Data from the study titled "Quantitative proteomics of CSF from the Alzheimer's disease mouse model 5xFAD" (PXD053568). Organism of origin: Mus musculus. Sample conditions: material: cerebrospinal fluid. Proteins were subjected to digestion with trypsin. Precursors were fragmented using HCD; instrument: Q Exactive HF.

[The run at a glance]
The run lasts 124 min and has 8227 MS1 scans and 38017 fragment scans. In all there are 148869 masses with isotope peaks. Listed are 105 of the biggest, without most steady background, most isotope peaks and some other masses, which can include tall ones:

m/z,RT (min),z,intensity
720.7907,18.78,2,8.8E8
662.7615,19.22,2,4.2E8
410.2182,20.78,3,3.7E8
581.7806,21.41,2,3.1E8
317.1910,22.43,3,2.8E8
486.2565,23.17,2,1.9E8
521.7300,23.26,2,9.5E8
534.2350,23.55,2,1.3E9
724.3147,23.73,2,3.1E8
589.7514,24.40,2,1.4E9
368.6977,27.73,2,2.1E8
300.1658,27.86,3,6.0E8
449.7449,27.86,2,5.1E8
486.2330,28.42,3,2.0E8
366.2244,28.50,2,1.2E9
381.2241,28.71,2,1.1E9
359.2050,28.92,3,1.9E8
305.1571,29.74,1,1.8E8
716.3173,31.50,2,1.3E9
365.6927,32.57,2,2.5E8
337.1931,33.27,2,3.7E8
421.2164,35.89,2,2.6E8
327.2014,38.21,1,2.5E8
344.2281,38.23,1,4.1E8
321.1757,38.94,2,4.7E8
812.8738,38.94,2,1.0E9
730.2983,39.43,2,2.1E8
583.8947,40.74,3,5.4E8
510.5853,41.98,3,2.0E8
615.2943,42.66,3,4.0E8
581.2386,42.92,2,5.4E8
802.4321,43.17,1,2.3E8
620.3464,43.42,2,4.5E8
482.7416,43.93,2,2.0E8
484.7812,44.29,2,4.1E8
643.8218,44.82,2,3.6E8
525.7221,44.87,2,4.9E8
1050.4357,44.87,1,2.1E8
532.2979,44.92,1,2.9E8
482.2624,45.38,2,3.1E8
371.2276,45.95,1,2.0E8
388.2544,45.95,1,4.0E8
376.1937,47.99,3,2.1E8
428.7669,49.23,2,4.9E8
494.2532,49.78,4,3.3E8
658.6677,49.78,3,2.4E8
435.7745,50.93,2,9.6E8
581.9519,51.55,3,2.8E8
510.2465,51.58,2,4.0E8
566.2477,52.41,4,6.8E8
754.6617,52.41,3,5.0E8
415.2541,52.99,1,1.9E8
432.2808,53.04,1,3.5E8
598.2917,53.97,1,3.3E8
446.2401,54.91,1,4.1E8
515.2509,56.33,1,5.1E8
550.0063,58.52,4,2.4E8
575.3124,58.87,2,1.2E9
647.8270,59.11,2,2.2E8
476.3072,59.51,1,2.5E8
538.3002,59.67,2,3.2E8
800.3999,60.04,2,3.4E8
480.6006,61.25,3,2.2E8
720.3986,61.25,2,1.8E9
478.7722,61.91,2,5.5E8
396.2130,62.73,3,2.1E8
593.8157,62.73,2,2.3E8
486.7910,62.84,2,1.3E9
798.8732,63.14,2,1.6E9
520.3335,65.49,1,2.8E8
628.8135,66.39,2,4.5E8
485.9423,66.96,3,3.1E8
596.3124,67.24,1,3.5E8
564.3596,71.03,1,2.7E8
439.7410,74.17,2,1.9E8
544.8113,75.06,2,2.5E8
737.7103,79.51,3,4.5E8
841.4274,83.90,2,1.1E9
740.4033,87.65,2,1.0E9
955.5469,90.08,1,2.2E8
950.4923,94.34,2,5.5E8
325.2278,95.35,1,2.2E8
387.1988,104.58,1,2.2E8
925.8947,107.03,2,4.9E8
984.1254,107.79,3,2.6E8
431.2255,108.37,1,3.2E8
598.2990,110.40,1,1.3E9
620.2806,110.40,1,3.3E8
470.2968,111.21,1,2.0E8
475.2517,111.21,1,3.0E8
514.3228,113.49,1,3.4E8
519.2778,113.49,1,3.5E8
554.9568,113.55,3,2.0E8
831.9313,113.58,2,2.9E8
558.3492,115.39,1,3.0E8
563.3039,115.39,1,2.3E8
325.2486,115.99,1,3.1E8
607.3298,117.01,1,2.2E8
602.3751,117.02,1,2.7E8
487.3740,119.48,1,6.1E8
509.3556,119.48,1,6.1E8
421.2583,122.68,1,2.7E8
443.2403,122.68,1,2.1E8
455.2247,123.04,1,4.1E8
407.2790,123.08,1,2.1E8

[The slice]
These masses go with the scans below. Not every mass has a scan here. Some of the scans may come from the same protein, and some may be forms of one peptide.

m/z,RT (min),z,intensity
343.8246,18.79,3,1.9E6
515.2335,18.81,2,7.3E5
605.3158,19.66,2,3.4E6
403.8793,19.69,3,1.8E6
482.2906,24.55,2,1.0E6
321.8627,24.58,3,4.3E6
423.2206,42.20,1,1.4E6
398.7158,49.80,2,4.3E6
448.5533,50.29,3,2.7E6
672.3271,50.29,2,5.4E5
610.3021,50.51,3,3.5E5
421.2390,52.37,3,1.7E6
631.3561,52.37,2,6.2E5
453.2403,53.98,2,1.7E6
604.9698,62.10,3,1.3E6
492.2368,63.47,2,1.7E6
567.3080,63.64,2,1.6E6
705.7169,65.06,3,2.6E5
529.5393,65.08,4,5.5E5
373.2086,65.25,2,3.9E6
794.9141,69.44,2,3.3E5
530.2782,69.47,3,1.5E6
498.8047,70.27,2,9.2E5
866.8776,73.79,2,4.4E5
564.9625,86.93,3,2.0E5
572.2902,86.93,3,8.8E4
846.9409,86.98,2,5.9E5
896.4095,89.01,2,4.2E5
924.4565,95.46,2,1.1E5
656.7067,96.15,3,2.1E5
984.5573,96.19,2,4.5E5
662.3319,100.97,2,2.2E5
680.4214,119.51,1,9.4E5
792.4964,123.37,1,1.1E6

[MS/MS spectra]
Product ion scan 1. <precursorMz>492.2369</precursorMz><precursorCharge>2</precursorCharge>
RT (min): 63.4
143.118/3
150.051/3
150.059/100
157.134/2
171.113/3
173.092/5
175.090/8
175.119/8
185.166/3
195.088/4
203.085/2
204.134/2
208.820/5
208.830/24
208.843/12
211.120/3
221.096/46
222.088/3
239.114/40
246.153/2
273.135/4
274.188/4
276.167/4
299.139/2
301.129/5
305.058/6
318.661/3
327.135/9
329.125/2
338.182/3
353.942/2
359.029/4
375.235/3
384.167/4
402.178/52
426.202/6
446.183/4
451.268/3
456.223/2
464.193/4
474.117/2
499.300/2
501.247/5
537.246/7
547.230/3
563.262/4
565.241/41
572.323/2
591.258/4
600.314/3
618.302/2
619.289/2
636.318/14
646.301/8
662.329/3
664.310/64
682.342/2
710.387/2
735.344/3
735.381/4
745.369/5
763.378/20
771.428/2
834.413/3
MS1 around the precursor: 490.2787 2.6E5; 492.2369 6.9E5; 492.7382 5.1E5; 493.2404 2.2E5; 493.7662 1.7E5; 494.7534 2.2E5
Rank 1: THYYVVAM
Reliability: 99%
Source protein: Inhibitor of carbonic anhydrase (Inhca, Q9DBD0)
Explained peaks:
- y1, 150.059
- y2, 221.096
- b2, 239.114
- b3, 402.178
- b4, 565.241
- b5, 664.310
- b6, 763.378
- b7, 834.413
- y2-18, 203.085
- b3-18, 384.167
- b4-18, 547.230
- b5-18, 646.301
- a2, 211.120
- a4, 537.246
- a5, 636.318
- a6, 735.381
- int. VA-28, 143.118
- int. VA, 171.113
- int. HY-28, 273.135
- int. YY-28, 299.139
- int. HY, 301.129
- int. YY, 327.135
- int. YYV, 426.202
- int. HYY, 464.193
- int. HYYV, 563.262

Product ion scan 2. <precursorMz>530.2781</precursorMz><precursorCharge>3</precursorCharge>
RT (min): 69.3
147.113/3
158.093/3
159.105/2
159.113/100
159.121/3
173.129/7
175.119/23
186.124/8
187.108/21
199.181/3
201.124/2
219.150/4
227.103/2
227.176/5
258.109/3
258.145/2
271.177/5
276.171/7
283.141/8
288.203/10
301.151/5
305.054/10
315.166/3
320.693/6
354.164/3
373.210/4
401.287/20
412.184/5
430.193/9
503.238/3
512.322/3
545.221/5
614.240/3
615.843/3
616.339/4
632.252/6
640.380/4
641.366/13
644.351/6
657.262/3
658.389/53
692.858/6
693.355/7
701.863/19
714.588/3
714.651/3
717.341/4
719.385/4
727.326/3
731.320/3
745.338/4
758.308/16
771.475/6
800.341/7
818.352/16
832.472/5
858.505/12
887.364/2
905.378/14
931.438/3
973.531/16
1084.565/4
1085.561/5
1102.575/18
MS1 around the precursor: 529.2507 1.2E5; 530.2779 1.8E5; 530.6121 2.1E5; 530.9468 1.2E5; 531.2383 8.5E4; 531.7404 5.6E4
Rank 1: SVDGKEDSIQELLR
Reliability: 99%
Source protein: Inhibitor of carbonic anhydrase (Inhca, Q9DBD0)
Explained peaks:
- y1, 175.119
- y2, 288.203
- y3, 401.287
- y5, 658.389
- y6, 771.475
- y7, 858.505
- y8, 973.531
- y9, 1102.575
- y10^2+, 615.843
- y11^2+, 644.351
- y12^2+, 701.863
- b2, 187.108
- b7, 731.320
- b8, 818.352
- b9, 931.438
- y1-17, 158.093
- y2-17, 271.177
- y4-18, 512.322
- y5-18, 640.380
- y5-17, 641.366
- y5-18^2+, 320.693
- y9-18, 1084.565
- y12-18^2+, 692.858
- y12-17^2+, 693.355
- b8-18, 800.341
- a2, 159.113
- int. SI-28, 173.129
- int. GK, 186.124
- int. LL-28, 199.181
- int. SI, 201.124
- int. LL, 227.176
- int. QE, 258.109
- int. KE, 258.145
- int. DGK, 301.151
- int. GKE, 315.166
- int. DGKE, 430.193
- y10^2+ 13C, 616.339
- y9-18 13C, 1085.561

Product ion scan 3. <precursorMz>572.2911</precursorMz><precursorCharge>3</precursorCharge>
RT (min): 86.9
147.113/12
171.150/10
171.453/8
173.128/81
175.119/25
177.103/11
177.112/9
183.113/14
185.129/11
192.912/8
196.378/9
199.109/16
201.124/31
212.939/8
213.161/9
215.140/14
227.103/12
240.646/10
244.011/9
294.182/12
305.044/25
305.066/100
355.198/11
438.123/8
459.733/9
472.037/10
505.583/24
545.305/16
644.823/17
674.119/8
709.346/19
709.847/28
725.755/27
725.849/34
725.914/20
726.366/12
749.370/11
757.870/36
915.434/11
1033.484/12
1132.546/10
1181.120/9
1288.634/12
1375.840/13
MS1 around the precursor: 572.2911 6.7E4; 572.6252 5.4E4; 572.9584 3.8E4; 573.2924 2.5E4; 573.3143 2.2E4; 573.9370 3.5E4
Rank 1: SLPEGVVDGIEVYSTK plus a sodium ion in place of a proton (+21.982 Da), site not determined
Reliability: 40%
Alternatives: something else, probability 60%
Source protein: Inter-alpha-trypsin inhibitor heavy chain H3 (Itih3, Q61704), if the peptide is right
Explained peaks:
- y1, 147.113
- y6, 726.366
- y9, 1033.484
- y10, 1132.546
- y12, 1288.634
- y12^2+, 644.823
- y13^2+, 709.346
- y14^2+, 757.870
- y14^3+, 505.583
- b2, 201.124
- b2-18, 183.113
- a2, 173.128
- y13^2+ 13C, 709.847

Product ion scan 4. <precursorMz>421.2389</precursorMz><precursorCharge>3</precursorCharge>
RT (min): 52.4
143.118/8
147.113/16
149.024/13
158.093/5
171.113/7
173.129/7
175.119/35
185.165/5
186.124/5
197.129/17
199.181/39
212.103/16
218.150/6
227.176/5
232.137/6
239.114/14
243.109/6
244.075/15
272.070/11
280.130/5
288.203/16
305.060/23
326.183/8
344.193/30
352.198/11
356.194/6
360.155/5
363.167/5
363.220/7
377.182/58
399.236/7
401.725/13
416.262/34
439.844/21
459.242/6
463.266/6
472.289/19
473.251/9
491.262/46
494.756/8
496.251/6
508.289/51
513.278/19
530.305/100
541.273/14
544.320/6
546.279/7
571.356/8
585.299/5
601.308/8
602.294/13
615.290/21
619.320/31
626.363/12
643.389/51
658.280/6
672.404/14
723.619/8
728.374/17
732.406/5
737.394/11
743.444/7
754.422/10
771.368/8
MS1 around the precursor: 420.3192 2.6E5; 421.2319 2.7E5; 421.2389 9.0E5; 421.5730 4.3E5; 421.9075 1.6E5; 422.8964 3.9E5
Rank 1: KGTGFQLNQLR
Reliability: 99%
Source protein: Inhibitor of carbonic anhydrase (Inhca, Q9DBD0)
Explained peaks:
- y1, 175.119
- y2, 288.203
- y3, 416.262
- y4, 530.305
- y5, 643.389
- b2, 186.124
- b4, 344.193
- b5, 491.262
- b6, 619.320
- b7, 732.406
- y1-17, 158.093
- y3-17, 399.236
- y4-17, 513.278
- y5-17, 626.363
- y6-17, 754.422
- b4-18, 326.183
- b5-18, 473.251
- b6-18, 601.308
- b6-17, 602.294
- a5, 463.266
- int. NQ, 243.109
- int. QLN, 356.194
- int. GTGF, 363.167

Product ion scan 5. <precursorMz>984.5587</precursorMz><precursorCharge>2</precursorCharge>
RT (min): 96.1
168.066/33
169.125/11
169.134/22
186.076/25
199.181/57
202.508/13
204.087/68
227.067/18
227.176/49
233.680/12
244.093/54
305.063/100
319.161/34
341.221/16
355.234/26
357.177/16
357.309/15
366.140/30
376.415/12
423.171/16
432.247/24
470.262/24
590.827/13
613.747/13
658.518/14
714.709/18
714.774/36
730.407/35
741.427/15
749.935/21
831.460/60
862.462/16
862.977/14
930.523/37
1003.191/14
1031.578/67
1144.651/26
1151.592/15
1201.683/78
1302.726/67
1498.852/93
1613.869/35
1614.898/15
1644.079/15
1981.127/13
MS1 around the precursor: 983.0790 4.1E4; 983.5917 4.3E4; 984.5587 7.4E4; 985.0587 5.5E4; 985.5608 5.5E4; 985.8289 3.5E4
Rank 1: LIQDPVTGITVTGQIIGDK
Reliability: 99%
Source protein: Inter-alpha-trypsin inhibitor heavy chain H3 (Itih3, Q61704)
Explained peaks:
- y3, 319.161
- y4, 432.247
- y7, 730.407
- y8, 831.460
- y9, 930.523
- y10, 1031.578
- y11, 1144.651
- y12, 1201.683
- y13, 1302.726
- y15, 1498.852
- y15^2+, 749.935
- y16, 1613.869
- b2, 227.176
- b3, 355.234
- b4, 470.262
- y15-17^2+, 741.427
- y17-18^2+, 862.462
- a2, 199.181
- int. QD, 244.093
- int. IQD, 357.177

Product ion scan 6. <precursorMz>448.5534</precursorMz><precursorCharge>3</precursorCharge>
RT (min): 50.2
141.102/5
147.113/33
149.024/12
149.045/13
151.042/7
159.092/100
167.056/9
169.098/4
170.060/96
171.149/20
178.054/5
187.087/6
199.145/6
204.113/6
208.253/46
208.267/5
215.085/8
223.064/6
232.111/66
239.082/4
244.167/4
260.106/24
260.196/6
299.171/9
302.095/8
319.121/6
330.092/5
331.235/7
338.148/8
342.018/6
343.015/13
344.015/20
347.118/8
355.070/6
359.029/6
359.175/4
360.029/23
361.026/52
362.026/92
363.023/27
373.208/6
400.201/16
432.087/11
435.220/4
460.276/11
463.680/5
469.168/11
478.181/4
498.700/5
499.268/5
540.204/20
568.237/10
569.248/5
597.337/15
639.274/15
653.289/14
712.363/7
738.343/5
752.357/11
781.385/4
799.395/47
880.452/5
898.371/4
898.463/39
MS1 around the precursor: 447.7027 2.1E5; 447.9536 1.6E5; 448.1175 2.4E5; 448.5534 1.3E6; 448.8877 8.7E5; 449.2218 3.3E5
Rank 1: WC(+57.02)VVSDHEAIK
Reliability: 99%
Source protein: a variant or close relative of Inhibitor of carbonic anhydrase (Inhca, Q9DBD0)
Explained peaks:
- y1, 147.113
- y2, 260.196
- y3, 331.235
- y4, 460.276
- y5, 597.337
- y5^2+, 299.171
- y6, 712.363
- y7, 799.395
- y7^2+, 400.201
- y8, 898.463
- y9^2+, 499.268
- b2, 347.118
- y7-18, 781.385
- y8-18, 880.452
- a2, 319.121
- int. HEA, 338.148
- int. C(+57.02)VV, 359.175
- int. SDHE, 469.168
- imm. W, 159.092

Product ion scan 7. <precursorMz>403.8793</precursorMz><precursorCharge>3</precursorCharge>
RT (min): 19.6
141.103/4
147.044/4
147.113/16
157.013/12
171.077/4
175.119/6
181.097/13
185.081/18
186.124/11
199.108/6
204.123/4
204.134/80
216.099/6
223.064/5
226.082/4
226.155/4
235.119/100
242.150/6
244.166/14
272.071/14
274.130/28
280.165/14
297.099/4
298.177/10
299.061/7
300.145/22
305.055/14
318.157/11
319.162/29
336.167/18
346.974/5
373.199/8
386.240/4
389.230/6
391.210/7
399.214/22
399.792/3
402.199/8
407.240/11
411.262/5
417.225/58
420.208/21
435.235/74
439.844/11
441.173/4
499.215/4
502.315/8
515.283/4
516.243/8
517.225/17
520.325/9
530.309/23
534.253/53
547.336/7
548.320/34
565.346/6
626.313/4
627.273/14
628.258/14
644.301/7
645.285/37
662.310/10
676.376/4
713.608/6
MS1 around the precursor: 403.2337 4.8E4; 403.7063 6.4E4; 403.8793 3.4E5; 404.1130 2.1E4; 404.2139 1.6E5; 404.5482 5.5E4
Rank 1: HPTVLQNTDGK
Reliability: 99%
Source protein: Inhibitor of carbonic anhydrase (Inhca, Q9DBD0)
Explained peaks:
- y1, 147.113
- y2, 204.134
- y3, 319.162
- y4, 420.208
- y5, 534.253
- y6, 662.310
- b2, 235.119
- b3, 336.167
- b4, 435.235
- b5, 548.320
- b6, 676.376
- y2-18, 186.124
- y4-18, 402.199
- y5-18, 516.243
- y5-17, 517.225
- y6-18, 644.301
- y6-17, 645.285
- b3-18, 318.157
- b4-18, 417.225
- b5-18, 530.309
- a4, 407.240
- a5, 520.325
- int. PT-18, 181.097
- int. PT, 199.108
- int. NT, 216.099
- int. LQ, 242.150
- int. PTV-18, 280.165
- int. PTV, 298.177
- int. PTVL, 411.262

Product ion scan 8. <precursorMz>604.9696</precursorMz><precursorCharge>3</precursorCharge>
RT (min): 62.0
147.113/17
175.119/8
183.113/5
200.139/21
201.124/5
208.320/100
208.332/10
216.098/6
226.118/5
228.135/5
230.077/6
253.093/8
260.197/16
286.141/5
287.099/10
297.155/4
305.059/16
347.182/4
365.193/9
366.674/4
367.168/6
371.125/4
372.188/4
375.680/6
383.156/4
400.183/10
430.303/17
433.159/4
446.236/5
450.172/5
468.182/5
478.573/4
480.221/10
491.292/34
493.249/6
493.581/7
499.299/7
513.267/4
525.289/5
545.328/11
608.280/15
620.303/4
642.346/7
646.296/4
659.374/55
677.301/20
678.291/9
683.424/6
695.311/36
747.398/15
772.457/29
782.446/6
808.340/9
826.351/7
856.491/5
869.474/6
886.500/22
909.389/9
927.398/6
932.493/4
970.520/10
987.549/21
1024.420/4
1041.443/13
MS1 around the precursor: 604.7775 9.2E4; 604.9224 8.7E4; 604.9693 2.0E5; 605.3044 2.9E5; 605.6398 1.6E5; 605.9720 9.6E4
Rank 1: NIHDQSMTNINDGLLK
Reliability: 99%
Source protein: Inter-alpha-trypsin inhibitor heavy chain H3 (Itih3, Q61704)
Explained peaks:
- y1, 147.113
- y2, 260.197
- y4, 430.303
- y5, 545.328
- y6, 659.374
- y7, 772.457
- y8, 886.500
- y9, 987.549
- b2, 228.135
- b3, 365.193
- b4, 480.221
- b5, 608.280
- b6, 695.311
- b7, 826.351
- b8, 927.398
- b9, 1041.443
- y6-17, 642.346
- y8-17, 869.474
- y9-17, 970.520
- b3-18, 347.182
- b6-18, 677.301
- b6-17, 678.291
- b7-18, 808.340
- b8-18, 909.389
- b9-17, 1024.420
- a2, 200.139
- int. QS, 216.098
- int. ND, 230.077
- int. HD, 253.093
- int. DGL, 286.141
- int. NDG, 287.099
- int. INDG, 400.183
- int. HDQS, 468.182

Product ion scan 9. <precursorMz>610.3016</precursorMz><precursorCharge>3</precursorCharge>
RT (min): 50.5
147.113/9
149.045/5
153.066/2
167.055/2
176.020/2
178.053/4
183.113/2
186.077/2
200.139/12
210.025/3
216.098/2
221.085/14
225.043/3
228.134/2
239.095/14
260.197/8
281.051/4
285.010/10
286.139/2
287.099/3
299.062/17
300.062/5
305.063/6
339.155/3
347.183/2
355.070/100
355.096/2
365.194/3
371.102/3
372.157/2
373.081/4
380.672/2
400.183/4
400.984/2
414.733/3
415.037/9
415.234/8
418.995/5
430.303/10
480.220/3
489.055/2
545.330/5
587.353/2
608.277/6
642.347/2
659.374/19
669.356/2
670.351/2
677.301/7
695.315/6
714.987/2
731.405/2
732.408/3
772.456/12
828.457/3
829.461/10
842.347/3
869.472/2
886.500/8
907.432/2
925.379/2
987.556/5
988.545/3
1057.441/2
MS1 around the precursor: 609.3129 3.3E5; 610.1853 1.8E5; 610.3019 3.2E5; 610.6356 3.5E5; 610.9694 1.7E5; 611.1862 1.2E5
Compared with scan 8, this peptide measures about 16.00 Da heavier. Recurring here: that scan's y1, y2, y4, y5, y6, y7, y8 and y9. Moved by the same mass: scan 8's b7 to 842.347, b9 to 1057.441.
Rank 1: NIHDQSM(+15.99)TNINDGLLK
Reliability: 99%
Source protein: Inter-alpha-trypsin inhibitor heavy chain H3 (Itih3, Q61704)
Explained peaks:
- y1, 147.113
- y2, 260.197
- y4, 430.303
- y5, 545.330
- y6, 659.374
- y7, 772.456
- y8, 886.500
- y9, 987.556
- b2, 228.134
- b3, 365.194
- b4, 480.220
- b5, 608.277
- b6, 695.315
- b7, 842.347
- b9, 1057.441
- y6-17, 642.347
- y8-17, 869.472
- b3-18, 347.183
- b6-18, 677.301
- b6-18^2+, 339.155
- b8-18, 925.379
- a2, 200.139
- int. DGL, 286.139
- int. NDG, 287.099
- int. INDG, 400.183

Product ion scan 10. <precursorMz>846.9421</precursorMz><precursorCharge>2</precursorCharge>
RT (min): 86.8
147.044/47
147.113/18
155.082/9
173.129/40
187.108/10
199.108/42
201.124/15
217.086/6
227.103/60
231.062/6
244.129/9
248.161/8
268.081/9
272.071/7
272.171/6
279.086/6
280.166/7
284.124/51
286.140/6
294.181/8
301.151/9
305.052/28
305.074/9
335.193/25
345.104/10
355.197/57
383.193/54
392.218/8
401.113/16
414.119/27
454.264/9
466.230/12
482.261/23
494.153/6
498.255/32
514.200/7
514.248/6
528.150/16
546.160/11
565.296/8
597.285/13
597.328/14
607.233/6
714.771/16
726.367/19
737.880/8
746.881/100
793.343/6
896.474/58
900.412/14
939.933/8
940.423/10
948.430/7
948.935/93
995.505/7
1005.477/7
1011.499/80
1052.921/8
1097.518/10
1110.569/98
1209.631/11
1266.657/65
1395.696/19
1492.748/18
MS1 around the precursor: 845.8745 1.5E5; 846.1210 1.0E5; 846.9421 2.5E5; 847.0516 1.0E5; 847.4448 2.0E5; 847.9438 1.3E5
Rank 1: SLPEGVVDGIEVYSTK
Reliability: 99%
Source protein: Inter-alpha-trypsin inhibitor heavy chain H3 (Itih3, Q61704)
Explained peaks:
- y1, 147.113
- y2, 248.161
- y3, 335.193
- y4, 498.255
- y5, 597.328
- y6, 726.367
- y8, 896.474
- y9, 1011.499
- y10, 1110.569
- y11, 1209.631
- y12, 1266.657
- y13, 1395.696
- y14, 1492.748
- y14^2+, 746.881
- b2, 201.124
- y14-18^2+, 737.880
- b3-18, 280.166
- b5-18, 466.230
- b6-18, 565.296
- a2, 173.129
- int. PE-28, 199.108
- int. PE, 227.103
- int. PEG, 284.124
- int. EGV, 286.140
- int. PEGV, 383.193
- int. PEGVV, 482.261
- int. PEGVVD, 597.285

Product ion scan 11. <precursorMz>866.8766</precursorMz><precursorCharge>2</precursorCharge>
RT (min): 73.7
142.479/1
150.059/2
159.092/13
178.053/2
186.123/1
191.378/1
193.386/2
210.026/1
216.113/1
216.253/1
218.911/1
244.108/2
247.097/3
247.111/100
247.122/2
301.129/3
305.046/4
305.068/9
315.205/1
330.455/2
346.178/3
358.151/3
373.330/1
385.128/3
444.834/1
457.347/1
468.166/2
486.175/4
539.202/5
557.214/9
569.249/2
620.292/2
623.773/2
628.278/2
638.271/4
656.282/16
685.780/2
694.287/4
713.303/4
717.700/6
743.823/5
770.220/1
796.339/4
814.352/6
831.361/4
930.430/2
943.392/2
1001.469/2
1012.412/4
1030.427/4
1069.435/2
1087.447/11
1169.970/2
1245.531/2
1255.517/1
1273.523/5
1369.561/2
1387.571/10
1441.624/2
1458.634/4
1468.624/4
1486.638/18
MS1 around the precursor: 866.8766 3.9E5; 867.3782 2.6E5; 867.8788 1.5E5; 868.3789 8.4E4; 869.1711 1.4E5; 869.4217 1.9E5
Rank 1: SC(+57.02)HTAVGTSEGWNVPM
Reliability: 99%
Source protein: Inhibitor of carbonic anhydrase (Inhca, Q9DBD0)
Explained peaks:
- y1, 150.059
- y2, 247.111
- y3, 346.178
- b3, 385.128
- b4, 486.175
- b5, 557.214
- b6, 656.282
- b7, 713.303
- b8, 814.352
- b10, 1030.427
- b11, 1087.447
- b12, 1273.523
- b13, 1387.571
- b13^2+, 694.287
- b14, 1486.638
- b14^2+, 743.823
- b4-18, 468.166
- b5-18, 539.202
- b6-18, 638.271
- b8-18, 796.339
- b10-18, 1012.412
- b11-18, 1069.435
- b12-18, 1255.517
- b13-18, 1369.561
- b13-17^2+, 685.780
- b14-18, 1468.624
- a12, 1245.531
- a14, 1458.634
- int. GW-28, 216.113
- int. GW, 244.108
- int. WN, 301.129
- int. GWN, 358.151
- imm. W, 159.092

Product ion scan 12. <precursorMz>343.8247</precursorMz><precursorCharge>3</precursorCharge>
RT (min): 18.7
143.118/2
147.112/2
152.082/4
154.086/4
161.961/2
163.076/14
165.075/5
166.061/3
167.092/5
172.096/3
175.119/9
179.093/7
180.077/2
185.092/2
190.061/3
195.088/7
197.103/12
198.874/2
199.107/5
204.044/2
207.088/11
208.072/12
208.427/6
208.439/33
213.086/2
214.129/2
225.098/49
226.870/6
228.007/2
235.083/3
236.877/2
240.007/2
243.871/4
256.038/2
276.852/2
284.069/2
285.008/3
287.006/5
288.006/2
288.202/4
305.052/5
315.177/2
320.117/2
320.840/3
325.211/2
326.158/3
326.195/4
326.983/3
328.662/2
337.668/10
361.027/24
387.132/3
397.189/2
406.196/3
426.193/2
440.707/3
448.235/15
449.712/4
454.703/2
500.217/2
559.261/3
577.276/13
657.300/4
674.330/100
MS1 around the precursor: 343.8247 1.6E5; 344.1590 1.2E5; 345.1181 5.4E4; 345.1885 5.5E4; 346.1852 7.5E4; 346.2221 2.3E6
Rank 1: MSHPEC(+57.02)IR
Reliability: 99%
Source protein: Inhibitor of carbonic anhydrase (Inhca, Q9DBD0)
Explained peaks:
- y1, 175.119
- y2, 288.202
- y3, 448.235
- y4, 577.276
- y5, 674.330
- y5^2+, 337.668
- y6^2+, 406.196
- y7^2+, 449.712
- y4-18, 559.261
- y5-17, 657.300
- y5-18^2+, 328.662
- y6-18^2+, 397.189
- y7-18^2+, 440.707
- int. PEC(+57.02), 387.132
- int. PEC(+57.02)I, 500.217

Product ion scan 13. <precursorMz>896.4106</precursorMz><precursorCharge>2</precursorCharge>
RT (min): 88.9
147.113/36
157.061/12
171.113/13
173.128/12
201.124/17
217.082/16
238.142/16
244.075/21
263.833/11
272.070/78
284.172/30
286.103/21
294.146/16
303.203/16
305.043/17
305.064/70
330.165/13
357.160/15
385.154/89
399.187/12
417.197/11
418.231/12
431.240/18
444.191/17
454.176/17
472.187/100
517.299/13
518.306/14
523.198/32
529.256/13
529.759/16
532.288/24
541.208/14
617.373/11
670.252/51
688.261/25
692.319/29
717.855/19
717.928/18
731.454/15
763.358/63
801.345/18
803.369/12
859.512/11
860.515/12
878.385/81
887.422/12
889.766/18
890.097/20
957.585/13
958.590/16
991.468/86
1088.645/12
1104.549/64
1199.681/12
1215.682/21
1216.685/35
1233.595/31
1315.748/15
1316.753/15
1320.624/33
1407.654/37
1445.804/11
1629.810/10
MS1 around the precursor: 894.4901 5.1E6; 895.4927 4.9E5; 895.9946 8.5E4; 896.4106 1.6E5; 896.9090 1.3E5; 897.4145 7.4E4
Rank 1: (-17.03)-QC(+57.02)LSSELLDAC(+57.02)TFHK
Reliability: 99%
Source protein: Inhibitor of carbonic anhydrase (Inhca, Q9DBD0)
Explained peaks:
- y1, 147.113
- y2, 284.172
- y3, 431.240
- y4, 532.288
- y5, 692.319
- y6, 763.358
- y7, 878.385
- y8, 991.468
- y9, 1104.549
- y10, 1233.595
- y11, 1320.624
- y12, 1407.654
- b2, 272.070
- b3, 385.154
- b4, 472.187
- b6, 688.261
- b7, 801.345
- b4-18, 454.176
- b5-18, 541.208
- b6-18, 670.252
- a2, 244.075
- a3, 357.160
- a4, 444.191
- int. LS-28, 173.128
- int. LS, 201.124
- int. SE, 217.082
- int. SEL, 330.165
- int. LSSE, 417.197

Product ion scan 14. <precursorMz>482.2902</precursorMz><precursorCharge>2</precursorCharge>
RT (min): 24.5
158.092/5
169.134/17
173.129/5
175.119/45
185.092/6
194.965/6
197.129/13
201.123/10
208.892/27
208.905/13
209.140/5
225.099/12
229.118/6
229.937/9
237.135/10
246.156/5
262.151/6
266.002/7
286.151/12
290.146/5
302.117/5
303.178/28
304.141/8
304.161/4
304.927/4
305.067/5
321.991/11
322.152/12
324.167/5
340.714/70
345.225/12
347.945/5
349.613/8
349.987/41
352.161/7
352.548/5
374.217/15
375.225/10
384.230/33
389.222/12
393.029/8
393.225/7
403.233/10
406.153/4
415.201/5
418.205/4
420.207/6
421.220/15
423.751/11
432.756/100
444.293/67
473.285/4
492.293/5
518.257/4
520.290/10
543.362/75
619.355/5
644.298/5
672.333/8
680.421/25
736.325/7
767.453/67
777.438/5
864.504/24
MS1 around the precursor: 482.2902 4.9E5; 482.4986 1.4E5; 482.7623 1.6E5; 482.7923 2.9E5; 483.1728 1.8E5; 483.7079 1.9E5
Rank 1: VPSHVVVAR
Reliability: 99%
Source protein: Inhibitor of carbonic anhydrase (Inhca, Q9DBD0)
Explained peaks:
- y1, 175.119
- y2, 246.156
- y3, 345.225
- y4, 444.293
- y5, 543.362
- y6, 680.421
- y6^2+, 340.714
- y7, 767.453
- y7^2+, 384.230
- y8, 864.504
- y8^2+, 432.756
- b2, 197.129
- b4, 421.220
- b5, 520.290
- b6, 619.355
- y1-17, 158.092
- y7-18^2+, 375.225
- y8-18^2+, 423.751
- a2, 169.134
- a4, 393.225
- a5, 492.293
- precursor-18^2+, 473.285
- int. PS, 185.092
- int. HV-28, 209.140
- int. SH, 225.099
- int. HV, 237.135
- int. PSH-18, 304.141
- int. PSH, 322.152
- int. SHV, 324.167

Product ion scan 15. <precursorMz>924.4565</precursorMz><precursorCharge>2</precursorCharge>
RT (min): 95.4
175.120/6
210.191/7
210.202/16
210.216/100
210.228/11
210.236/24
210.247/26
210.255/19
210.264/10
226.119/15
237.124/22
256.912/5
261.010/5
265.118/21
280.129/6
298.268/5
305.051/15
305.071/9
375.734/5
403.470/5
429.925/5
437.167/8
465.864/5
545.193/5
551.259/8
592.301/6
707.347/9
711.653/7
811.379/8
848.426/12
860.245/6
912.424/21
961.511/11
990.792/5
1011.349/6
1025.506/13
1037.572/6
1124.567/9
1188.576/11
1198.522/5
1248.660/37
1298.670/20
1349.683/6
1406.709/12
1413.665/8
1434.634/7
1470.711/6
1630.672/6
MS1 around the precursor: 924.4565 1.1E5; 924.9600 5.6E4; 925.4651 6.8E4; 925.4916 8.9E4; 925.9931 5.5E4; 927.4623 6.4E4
Rank 1: TYLGPQYLTLM(+15.99)DNFR
Reliability: 99%
Source protein: Inhibitor of carbonic anhydrase (Inhca, Q9DBD0)
Explained peaks:
- y1, 175.120
- y4, 551.259
- y6, 811.379
- y7, 912.424
- y8, 1025.506
- y9, 1188.576
- y11^2+, 707.347
- y12, 1470.711
- b2, 265.118
- y7-64, 848.426
- y8-64, 961.511
- y11-64, 1349.683
- y12-64, 1406.709
- a2, 237.124

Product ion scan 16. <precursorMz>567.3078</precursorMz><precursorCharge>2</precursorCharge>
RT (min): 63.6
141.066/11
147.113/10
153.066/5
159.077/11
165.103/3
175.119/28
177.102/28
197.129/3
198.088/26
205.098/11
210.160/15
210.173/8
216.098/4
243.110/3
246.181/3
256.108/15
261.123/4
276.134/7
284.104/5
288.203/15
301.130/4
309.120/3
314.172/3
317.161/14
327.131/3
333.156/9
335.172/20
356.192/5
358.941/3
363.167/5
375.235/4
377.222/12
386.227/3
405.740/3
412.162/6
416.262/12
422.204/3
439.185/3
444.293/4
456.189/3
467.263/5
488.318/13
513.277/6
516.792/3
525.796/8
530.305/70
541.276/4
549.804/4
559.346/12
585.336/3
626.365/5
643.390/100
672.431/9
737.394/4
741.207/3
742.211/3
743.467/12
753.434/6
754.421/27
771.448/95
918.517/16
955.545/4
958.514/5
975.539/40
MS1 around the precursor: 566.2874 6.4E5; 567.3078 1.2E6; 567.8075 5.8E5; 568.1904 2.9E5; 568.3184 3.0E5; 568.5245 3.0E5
Relative to scan 4, the neutral mass is about 128.09 Da lighter. The peaks in common include scan 4's y1, y2, y3, y4 and y5. Moved by the same mass: that scan's b4 to 216.098 (b3 here), b5 to 363.167 (b4 here).
Rank 1: GTGFQLNQLR
Reliability: 99%
Source protein: Inhibitor of carbonic anhydrase (Inhca, Q9DBD0)
Explained peaks:
- y1, 175.119
- y2, 288.203
- y3, 416.262
- y4, 530.305
- y5, 643.390
- y6, 771.448
- y6^2+, 386.227
- y7, 918.517
- y8, 975.539
- b2, 159.077
- b3, 216.098
- b4, 363.167
- y4-17, 513.277
- y5-17, 626.365
- y6-17, 754.421
- y8-17, 958.514
- b2-18, 141.066
- b3-18, 198.088
- a4, 335.172
- int. GF-28, 177.102
- int. GF, 205.098
- int. NQ, 243.110
- int. FQ, 276.134
- int. GFQ, 333.156
- int. QLN, 356.192

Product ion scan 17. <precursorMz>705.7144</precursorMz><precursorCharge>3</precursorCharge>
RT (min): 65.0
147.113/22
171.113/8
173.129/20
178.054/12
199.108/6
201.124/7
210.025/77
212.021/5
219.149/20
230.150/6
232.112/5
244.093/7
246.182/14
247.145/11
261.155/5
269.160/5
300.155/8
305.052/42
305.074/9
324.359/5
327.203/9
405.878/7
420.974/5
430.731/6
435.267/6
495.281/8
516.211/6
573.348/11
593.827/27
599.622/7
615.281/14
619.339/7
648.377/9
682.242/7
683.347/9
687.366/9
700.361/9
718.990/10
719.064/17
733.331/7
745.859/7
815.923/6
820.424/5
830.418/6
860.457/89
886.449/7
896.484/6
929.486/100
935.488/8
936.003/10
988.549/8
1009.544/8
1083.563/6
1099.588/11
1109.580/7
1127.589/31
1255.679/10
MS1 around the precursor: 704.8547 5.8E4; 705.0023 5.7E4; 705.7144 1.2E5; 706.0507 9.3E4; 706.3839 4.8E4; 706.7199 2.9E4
Rank 1: VFGIRPGSDPTKPDATMVVK
Reliability: 99%
Source protein: Inter-alpha-trypsin inhibitor heavy chain H3 (Itih3, Q61704)
Explained peaks:
- y1, 147.113
- y2, 246.182
- y3^2+, 173.129
- y6, 648.377
- y8, 860.457
- y8^2+, 430.731
- y9, 988.549
- y11^2+, 593.827
- b2, 247.145
- b5, 573.348
- b9, 929.486
- b11, 1127.589
- b12, 1255.679
- b16^2+, 820.424
- b18^2+, 935.488
- b11-18, 1109.580
- b12-18^2+, 619.339
- a2, 219.149
- a11, 1099.588
- int. GI, 171.113
- int. PT, 199.108
- int. TK, 230.150
- int. PTK, 327.203
- int. PDATM, 516.211
- int. PDATMV, 615.281

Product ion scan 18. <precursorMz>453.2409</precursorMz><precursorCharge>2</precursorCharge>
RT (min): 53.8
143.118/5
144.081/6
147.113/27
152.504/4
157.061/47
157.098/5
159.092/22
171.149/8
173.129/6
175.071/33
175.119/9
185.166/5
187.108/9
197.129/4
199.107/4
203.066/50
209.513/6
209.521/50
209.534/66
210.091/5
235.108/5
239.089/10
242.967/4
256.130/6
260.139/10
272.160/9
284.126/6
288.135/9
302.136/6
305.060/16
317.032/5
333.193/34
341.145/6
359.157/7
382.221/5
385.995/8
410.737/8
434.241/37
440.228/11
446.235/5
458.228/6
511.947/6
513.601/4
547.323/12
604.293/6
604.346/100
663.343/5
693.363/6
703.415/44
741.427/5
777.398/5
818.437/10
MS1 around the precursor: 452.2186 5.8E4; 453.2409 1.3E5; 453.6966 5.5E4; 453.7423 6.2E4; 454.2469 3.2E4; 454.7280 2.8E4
Rank 1: SDVGITWK
Reliability: 99%
Source protein: Inhibitor of carbonic anhydrase (Inhca, Q9DBD0)
Explained peaks:
- y1, 147.113
- y2, 333.193
- y3, 434.241
- y4, 547.323
- y5, 604.346
- y6, 703.415
- y7, 818.437
- b2, 203.066
- b3, 302.136
- b4, 359.157
- b3-18, 284.126
- b4-18, 341.145
- a2, 175.071
- int. VG, 157.098
- int. TW-28, 260.139
- int. GIT, 272.160
- int. TW, 288.135
- imm. W, 159.092

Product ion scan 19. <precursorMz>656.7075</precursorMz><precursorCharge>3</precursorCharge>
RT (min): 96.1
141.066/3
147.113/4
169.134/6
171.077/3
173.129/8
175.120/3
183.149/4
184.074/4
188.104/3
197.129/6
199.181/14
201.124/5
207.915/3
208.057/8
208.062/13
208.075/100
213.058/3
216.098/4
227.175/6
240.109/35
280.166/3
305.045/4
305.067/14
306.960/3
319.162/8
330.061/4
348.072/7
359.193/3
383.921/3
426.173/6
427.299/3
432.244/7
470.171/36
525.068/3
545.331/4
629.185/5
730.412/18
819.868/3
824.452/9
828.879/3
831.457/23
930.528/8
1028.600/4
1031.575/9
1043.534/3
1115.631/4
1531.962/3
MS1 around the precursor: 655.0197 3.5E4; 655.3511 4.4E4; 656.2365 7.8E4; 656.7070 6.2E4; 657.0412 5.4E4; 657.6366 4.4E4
Same neutral mass as scan 5, in a different charge state and at about the same time. Shared peaks include scan 5's b2, y3, y4, y7, y8, y9 and y10.
Rank 1: LIQDPVTGITVTGQIIGDK
Reliability: 99%
Source protein: Inter-alpha-trypsin inhibitor heavy chain H3 (Itih3, Q61704)
Explained peaks:
- y1, 147.113
- y3, 319.162
- y4, 432.244
- y5, 545.331
- y7, 730.412
- y8, 831.457
- y9, 930.528
- y10, 1031.575
- b2, 227.175
- b8, 824.452
- a2, 199.181
- int. TVTG, 359.193

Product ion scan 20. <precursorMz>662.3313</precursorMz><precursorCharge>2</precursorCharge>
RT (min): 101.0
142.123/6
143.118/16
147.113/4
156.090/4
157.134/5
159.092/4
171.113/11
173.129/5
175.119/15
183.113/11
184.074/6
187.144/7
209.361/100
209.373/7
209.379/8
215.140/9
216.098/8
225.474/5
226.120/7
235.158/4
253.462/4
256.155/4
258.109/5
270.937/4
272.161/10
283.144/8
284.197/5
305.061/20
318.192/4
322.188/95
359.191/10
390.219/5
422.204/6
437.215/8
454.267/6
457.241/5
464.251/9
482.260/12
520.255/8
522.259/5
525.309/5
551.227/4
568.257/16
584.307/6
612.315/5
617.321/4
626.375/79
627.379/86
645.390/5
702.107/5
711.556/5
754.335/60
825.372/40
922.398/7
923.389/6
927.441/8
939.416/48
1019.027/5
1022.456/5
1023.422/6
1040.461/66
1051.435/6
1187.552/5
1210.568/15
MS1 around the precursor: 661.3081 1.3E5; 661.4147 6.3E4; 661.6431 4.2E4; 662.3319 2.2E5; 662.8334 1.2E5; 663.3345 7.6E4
Rank 1: LGITNAWMDFR
Reliability: 99%
Source protein: Inter-alpha-trypsin inhibitor heavy chain H3 (Itih3, Q61704)
Explained peaks:
- y1, 175.119
- y2, 322.188
- y3, 437.215
- y4, 568.257
- y5, 754.335
- y6, 825.372
- y7, 939.416
- y8, 1040.461
- y10, 1210.568
- b2, 171.113
- b3, 284.197
- y4-17, 551.227
- y7-17, 922.398
- y8-18, 1022.456
- b5-17, 482.260
- a2, 143.118
- int. IT-28, 187.144
- int. IT, 215.140
- int. TN, 216.098
- int. GIT, 272.161
- imm. W, 159.092

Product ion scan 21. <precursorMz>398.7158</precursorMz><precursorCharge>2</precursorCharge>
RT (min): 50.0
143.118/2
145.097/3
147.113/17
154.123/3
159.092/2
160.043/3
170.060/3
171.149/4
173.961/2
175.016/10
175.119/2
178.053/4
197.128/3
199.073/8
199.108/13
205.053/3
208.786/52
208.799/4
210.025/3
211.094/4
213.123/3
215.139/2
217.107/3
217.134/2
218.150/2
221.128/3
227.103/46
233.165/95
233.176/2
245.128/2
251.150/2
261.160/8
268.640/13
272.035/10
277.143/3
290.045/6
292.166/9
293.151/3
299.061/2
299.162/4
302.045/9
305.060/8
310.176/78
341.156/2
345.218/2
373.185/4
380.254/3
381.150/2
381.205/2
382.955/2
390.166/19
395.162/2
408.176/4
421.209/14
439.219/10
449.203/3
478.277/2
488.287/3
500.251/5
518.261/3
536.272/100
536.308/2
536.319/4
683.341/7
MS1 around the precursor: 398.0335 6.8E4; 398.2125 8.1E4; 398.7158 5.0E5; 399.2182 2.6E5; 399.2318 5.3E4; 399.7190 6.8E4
Rank 1: unassigned

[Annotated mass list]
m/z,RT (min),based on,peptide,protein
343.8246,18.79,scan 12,MSHPEC(+57.02)IR,Inhca
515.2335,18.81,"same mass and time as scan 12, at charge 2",MSHPEC(+57.02)IR,Inhca
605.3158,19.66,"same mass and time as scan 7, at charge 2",HPTVLQNTDGK,Inhca
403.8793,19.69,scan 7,HPTVLQNTDGK,Inhca
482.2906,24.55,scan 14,VPSHVVVAR,Inhca
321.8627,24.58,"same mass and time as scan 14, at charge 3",VPSHVVVAR,Inhca
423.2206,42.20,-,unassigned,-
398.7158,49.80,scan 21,unassigned,-
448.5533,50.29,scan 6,WC(+57.02)VVSDHEAIK,a variant or close relative of Inhca
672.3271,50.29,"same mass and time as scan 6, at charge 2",WC(+57.02)VVSDHEAIK,a variant or close relative of Inhca
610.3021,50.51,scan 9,NIHDQSM(+15.99)TNINDGLLK,Itih3
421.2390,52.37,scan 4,KGTGFQLNQLR,Inhca
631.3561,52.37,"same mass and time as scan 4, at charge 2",KGTGFQLNQLR,Inhca
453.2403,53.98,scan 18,SDVGITWK,Inhca
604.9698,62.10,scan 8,NIHDQSMTNINDGLLK,Itih3
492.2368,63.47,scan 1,THYYVVAM,Inhca
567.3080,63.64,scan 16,GTGFQLNQLR,Inhca
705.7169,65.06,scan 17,VFGIRPGSDPTKPDATMVVK,Itih3
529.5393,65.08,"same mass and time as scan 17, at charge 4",VFGIRPGSDPTKPDATMVVK,Itih3
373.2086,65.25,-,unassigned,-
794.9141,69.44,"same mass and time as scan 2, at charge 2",SVDGKEDSIQELLR,Inhca
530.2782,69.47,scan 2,SVDGKEDSIQELLR,Inhca
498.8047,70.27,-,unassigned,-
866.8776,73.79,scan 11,SC(+57.02)HTAVGTSEGWNVPM,Inhca
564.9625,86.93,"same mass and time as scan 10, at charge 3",SLPEGVVDGIEVYSTK,Itih3
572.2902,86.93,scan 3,"SLPEGVVDGIEVYSTK and a sodium ion in place of a proton (+21.982 Da), position not fixed by the fragments (only a guess)","Itih3, if the peptide is right"
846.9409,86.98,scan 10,SLPEGVVDGIEVYSTK,Itih3
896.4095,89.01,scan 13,(-17.03)-QC(+57.02)LSSELLDAC(+57.02)TFHK,Inhca
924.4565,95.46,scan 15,TYLGPQYLTLM(+15.99)DNFR,Inhca
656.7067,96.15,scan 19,LIQDPVTGITVTGQIIGDK,Itih3
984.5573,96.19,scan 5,LIQDPVTGITVTGQIIGDK,Itih3
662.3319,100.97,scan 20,LGITNAWMDFR,Itih3
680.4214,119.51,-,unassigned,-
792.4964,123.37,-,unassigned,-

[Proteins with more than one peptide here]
- Scans 1, 2, 4, 6, 7, 11, 12, 13, 14, 15, 16 and 18: 12 peptides of Inhibitor of carbonic anhydrase (Inhca, Q9DBD0) or of its close relatives.
- Scans 5, 8, 9, 10, 17, 19 and 20: 5 peptides of Inter-alpha-trypsin inhibitor heavy chain H3 (Itih3, Q61704). These scans cover residues 34-49, 353-368, 677-695, 711-721 and 820-839 of its 889 residues. Scan 3 may belong here too.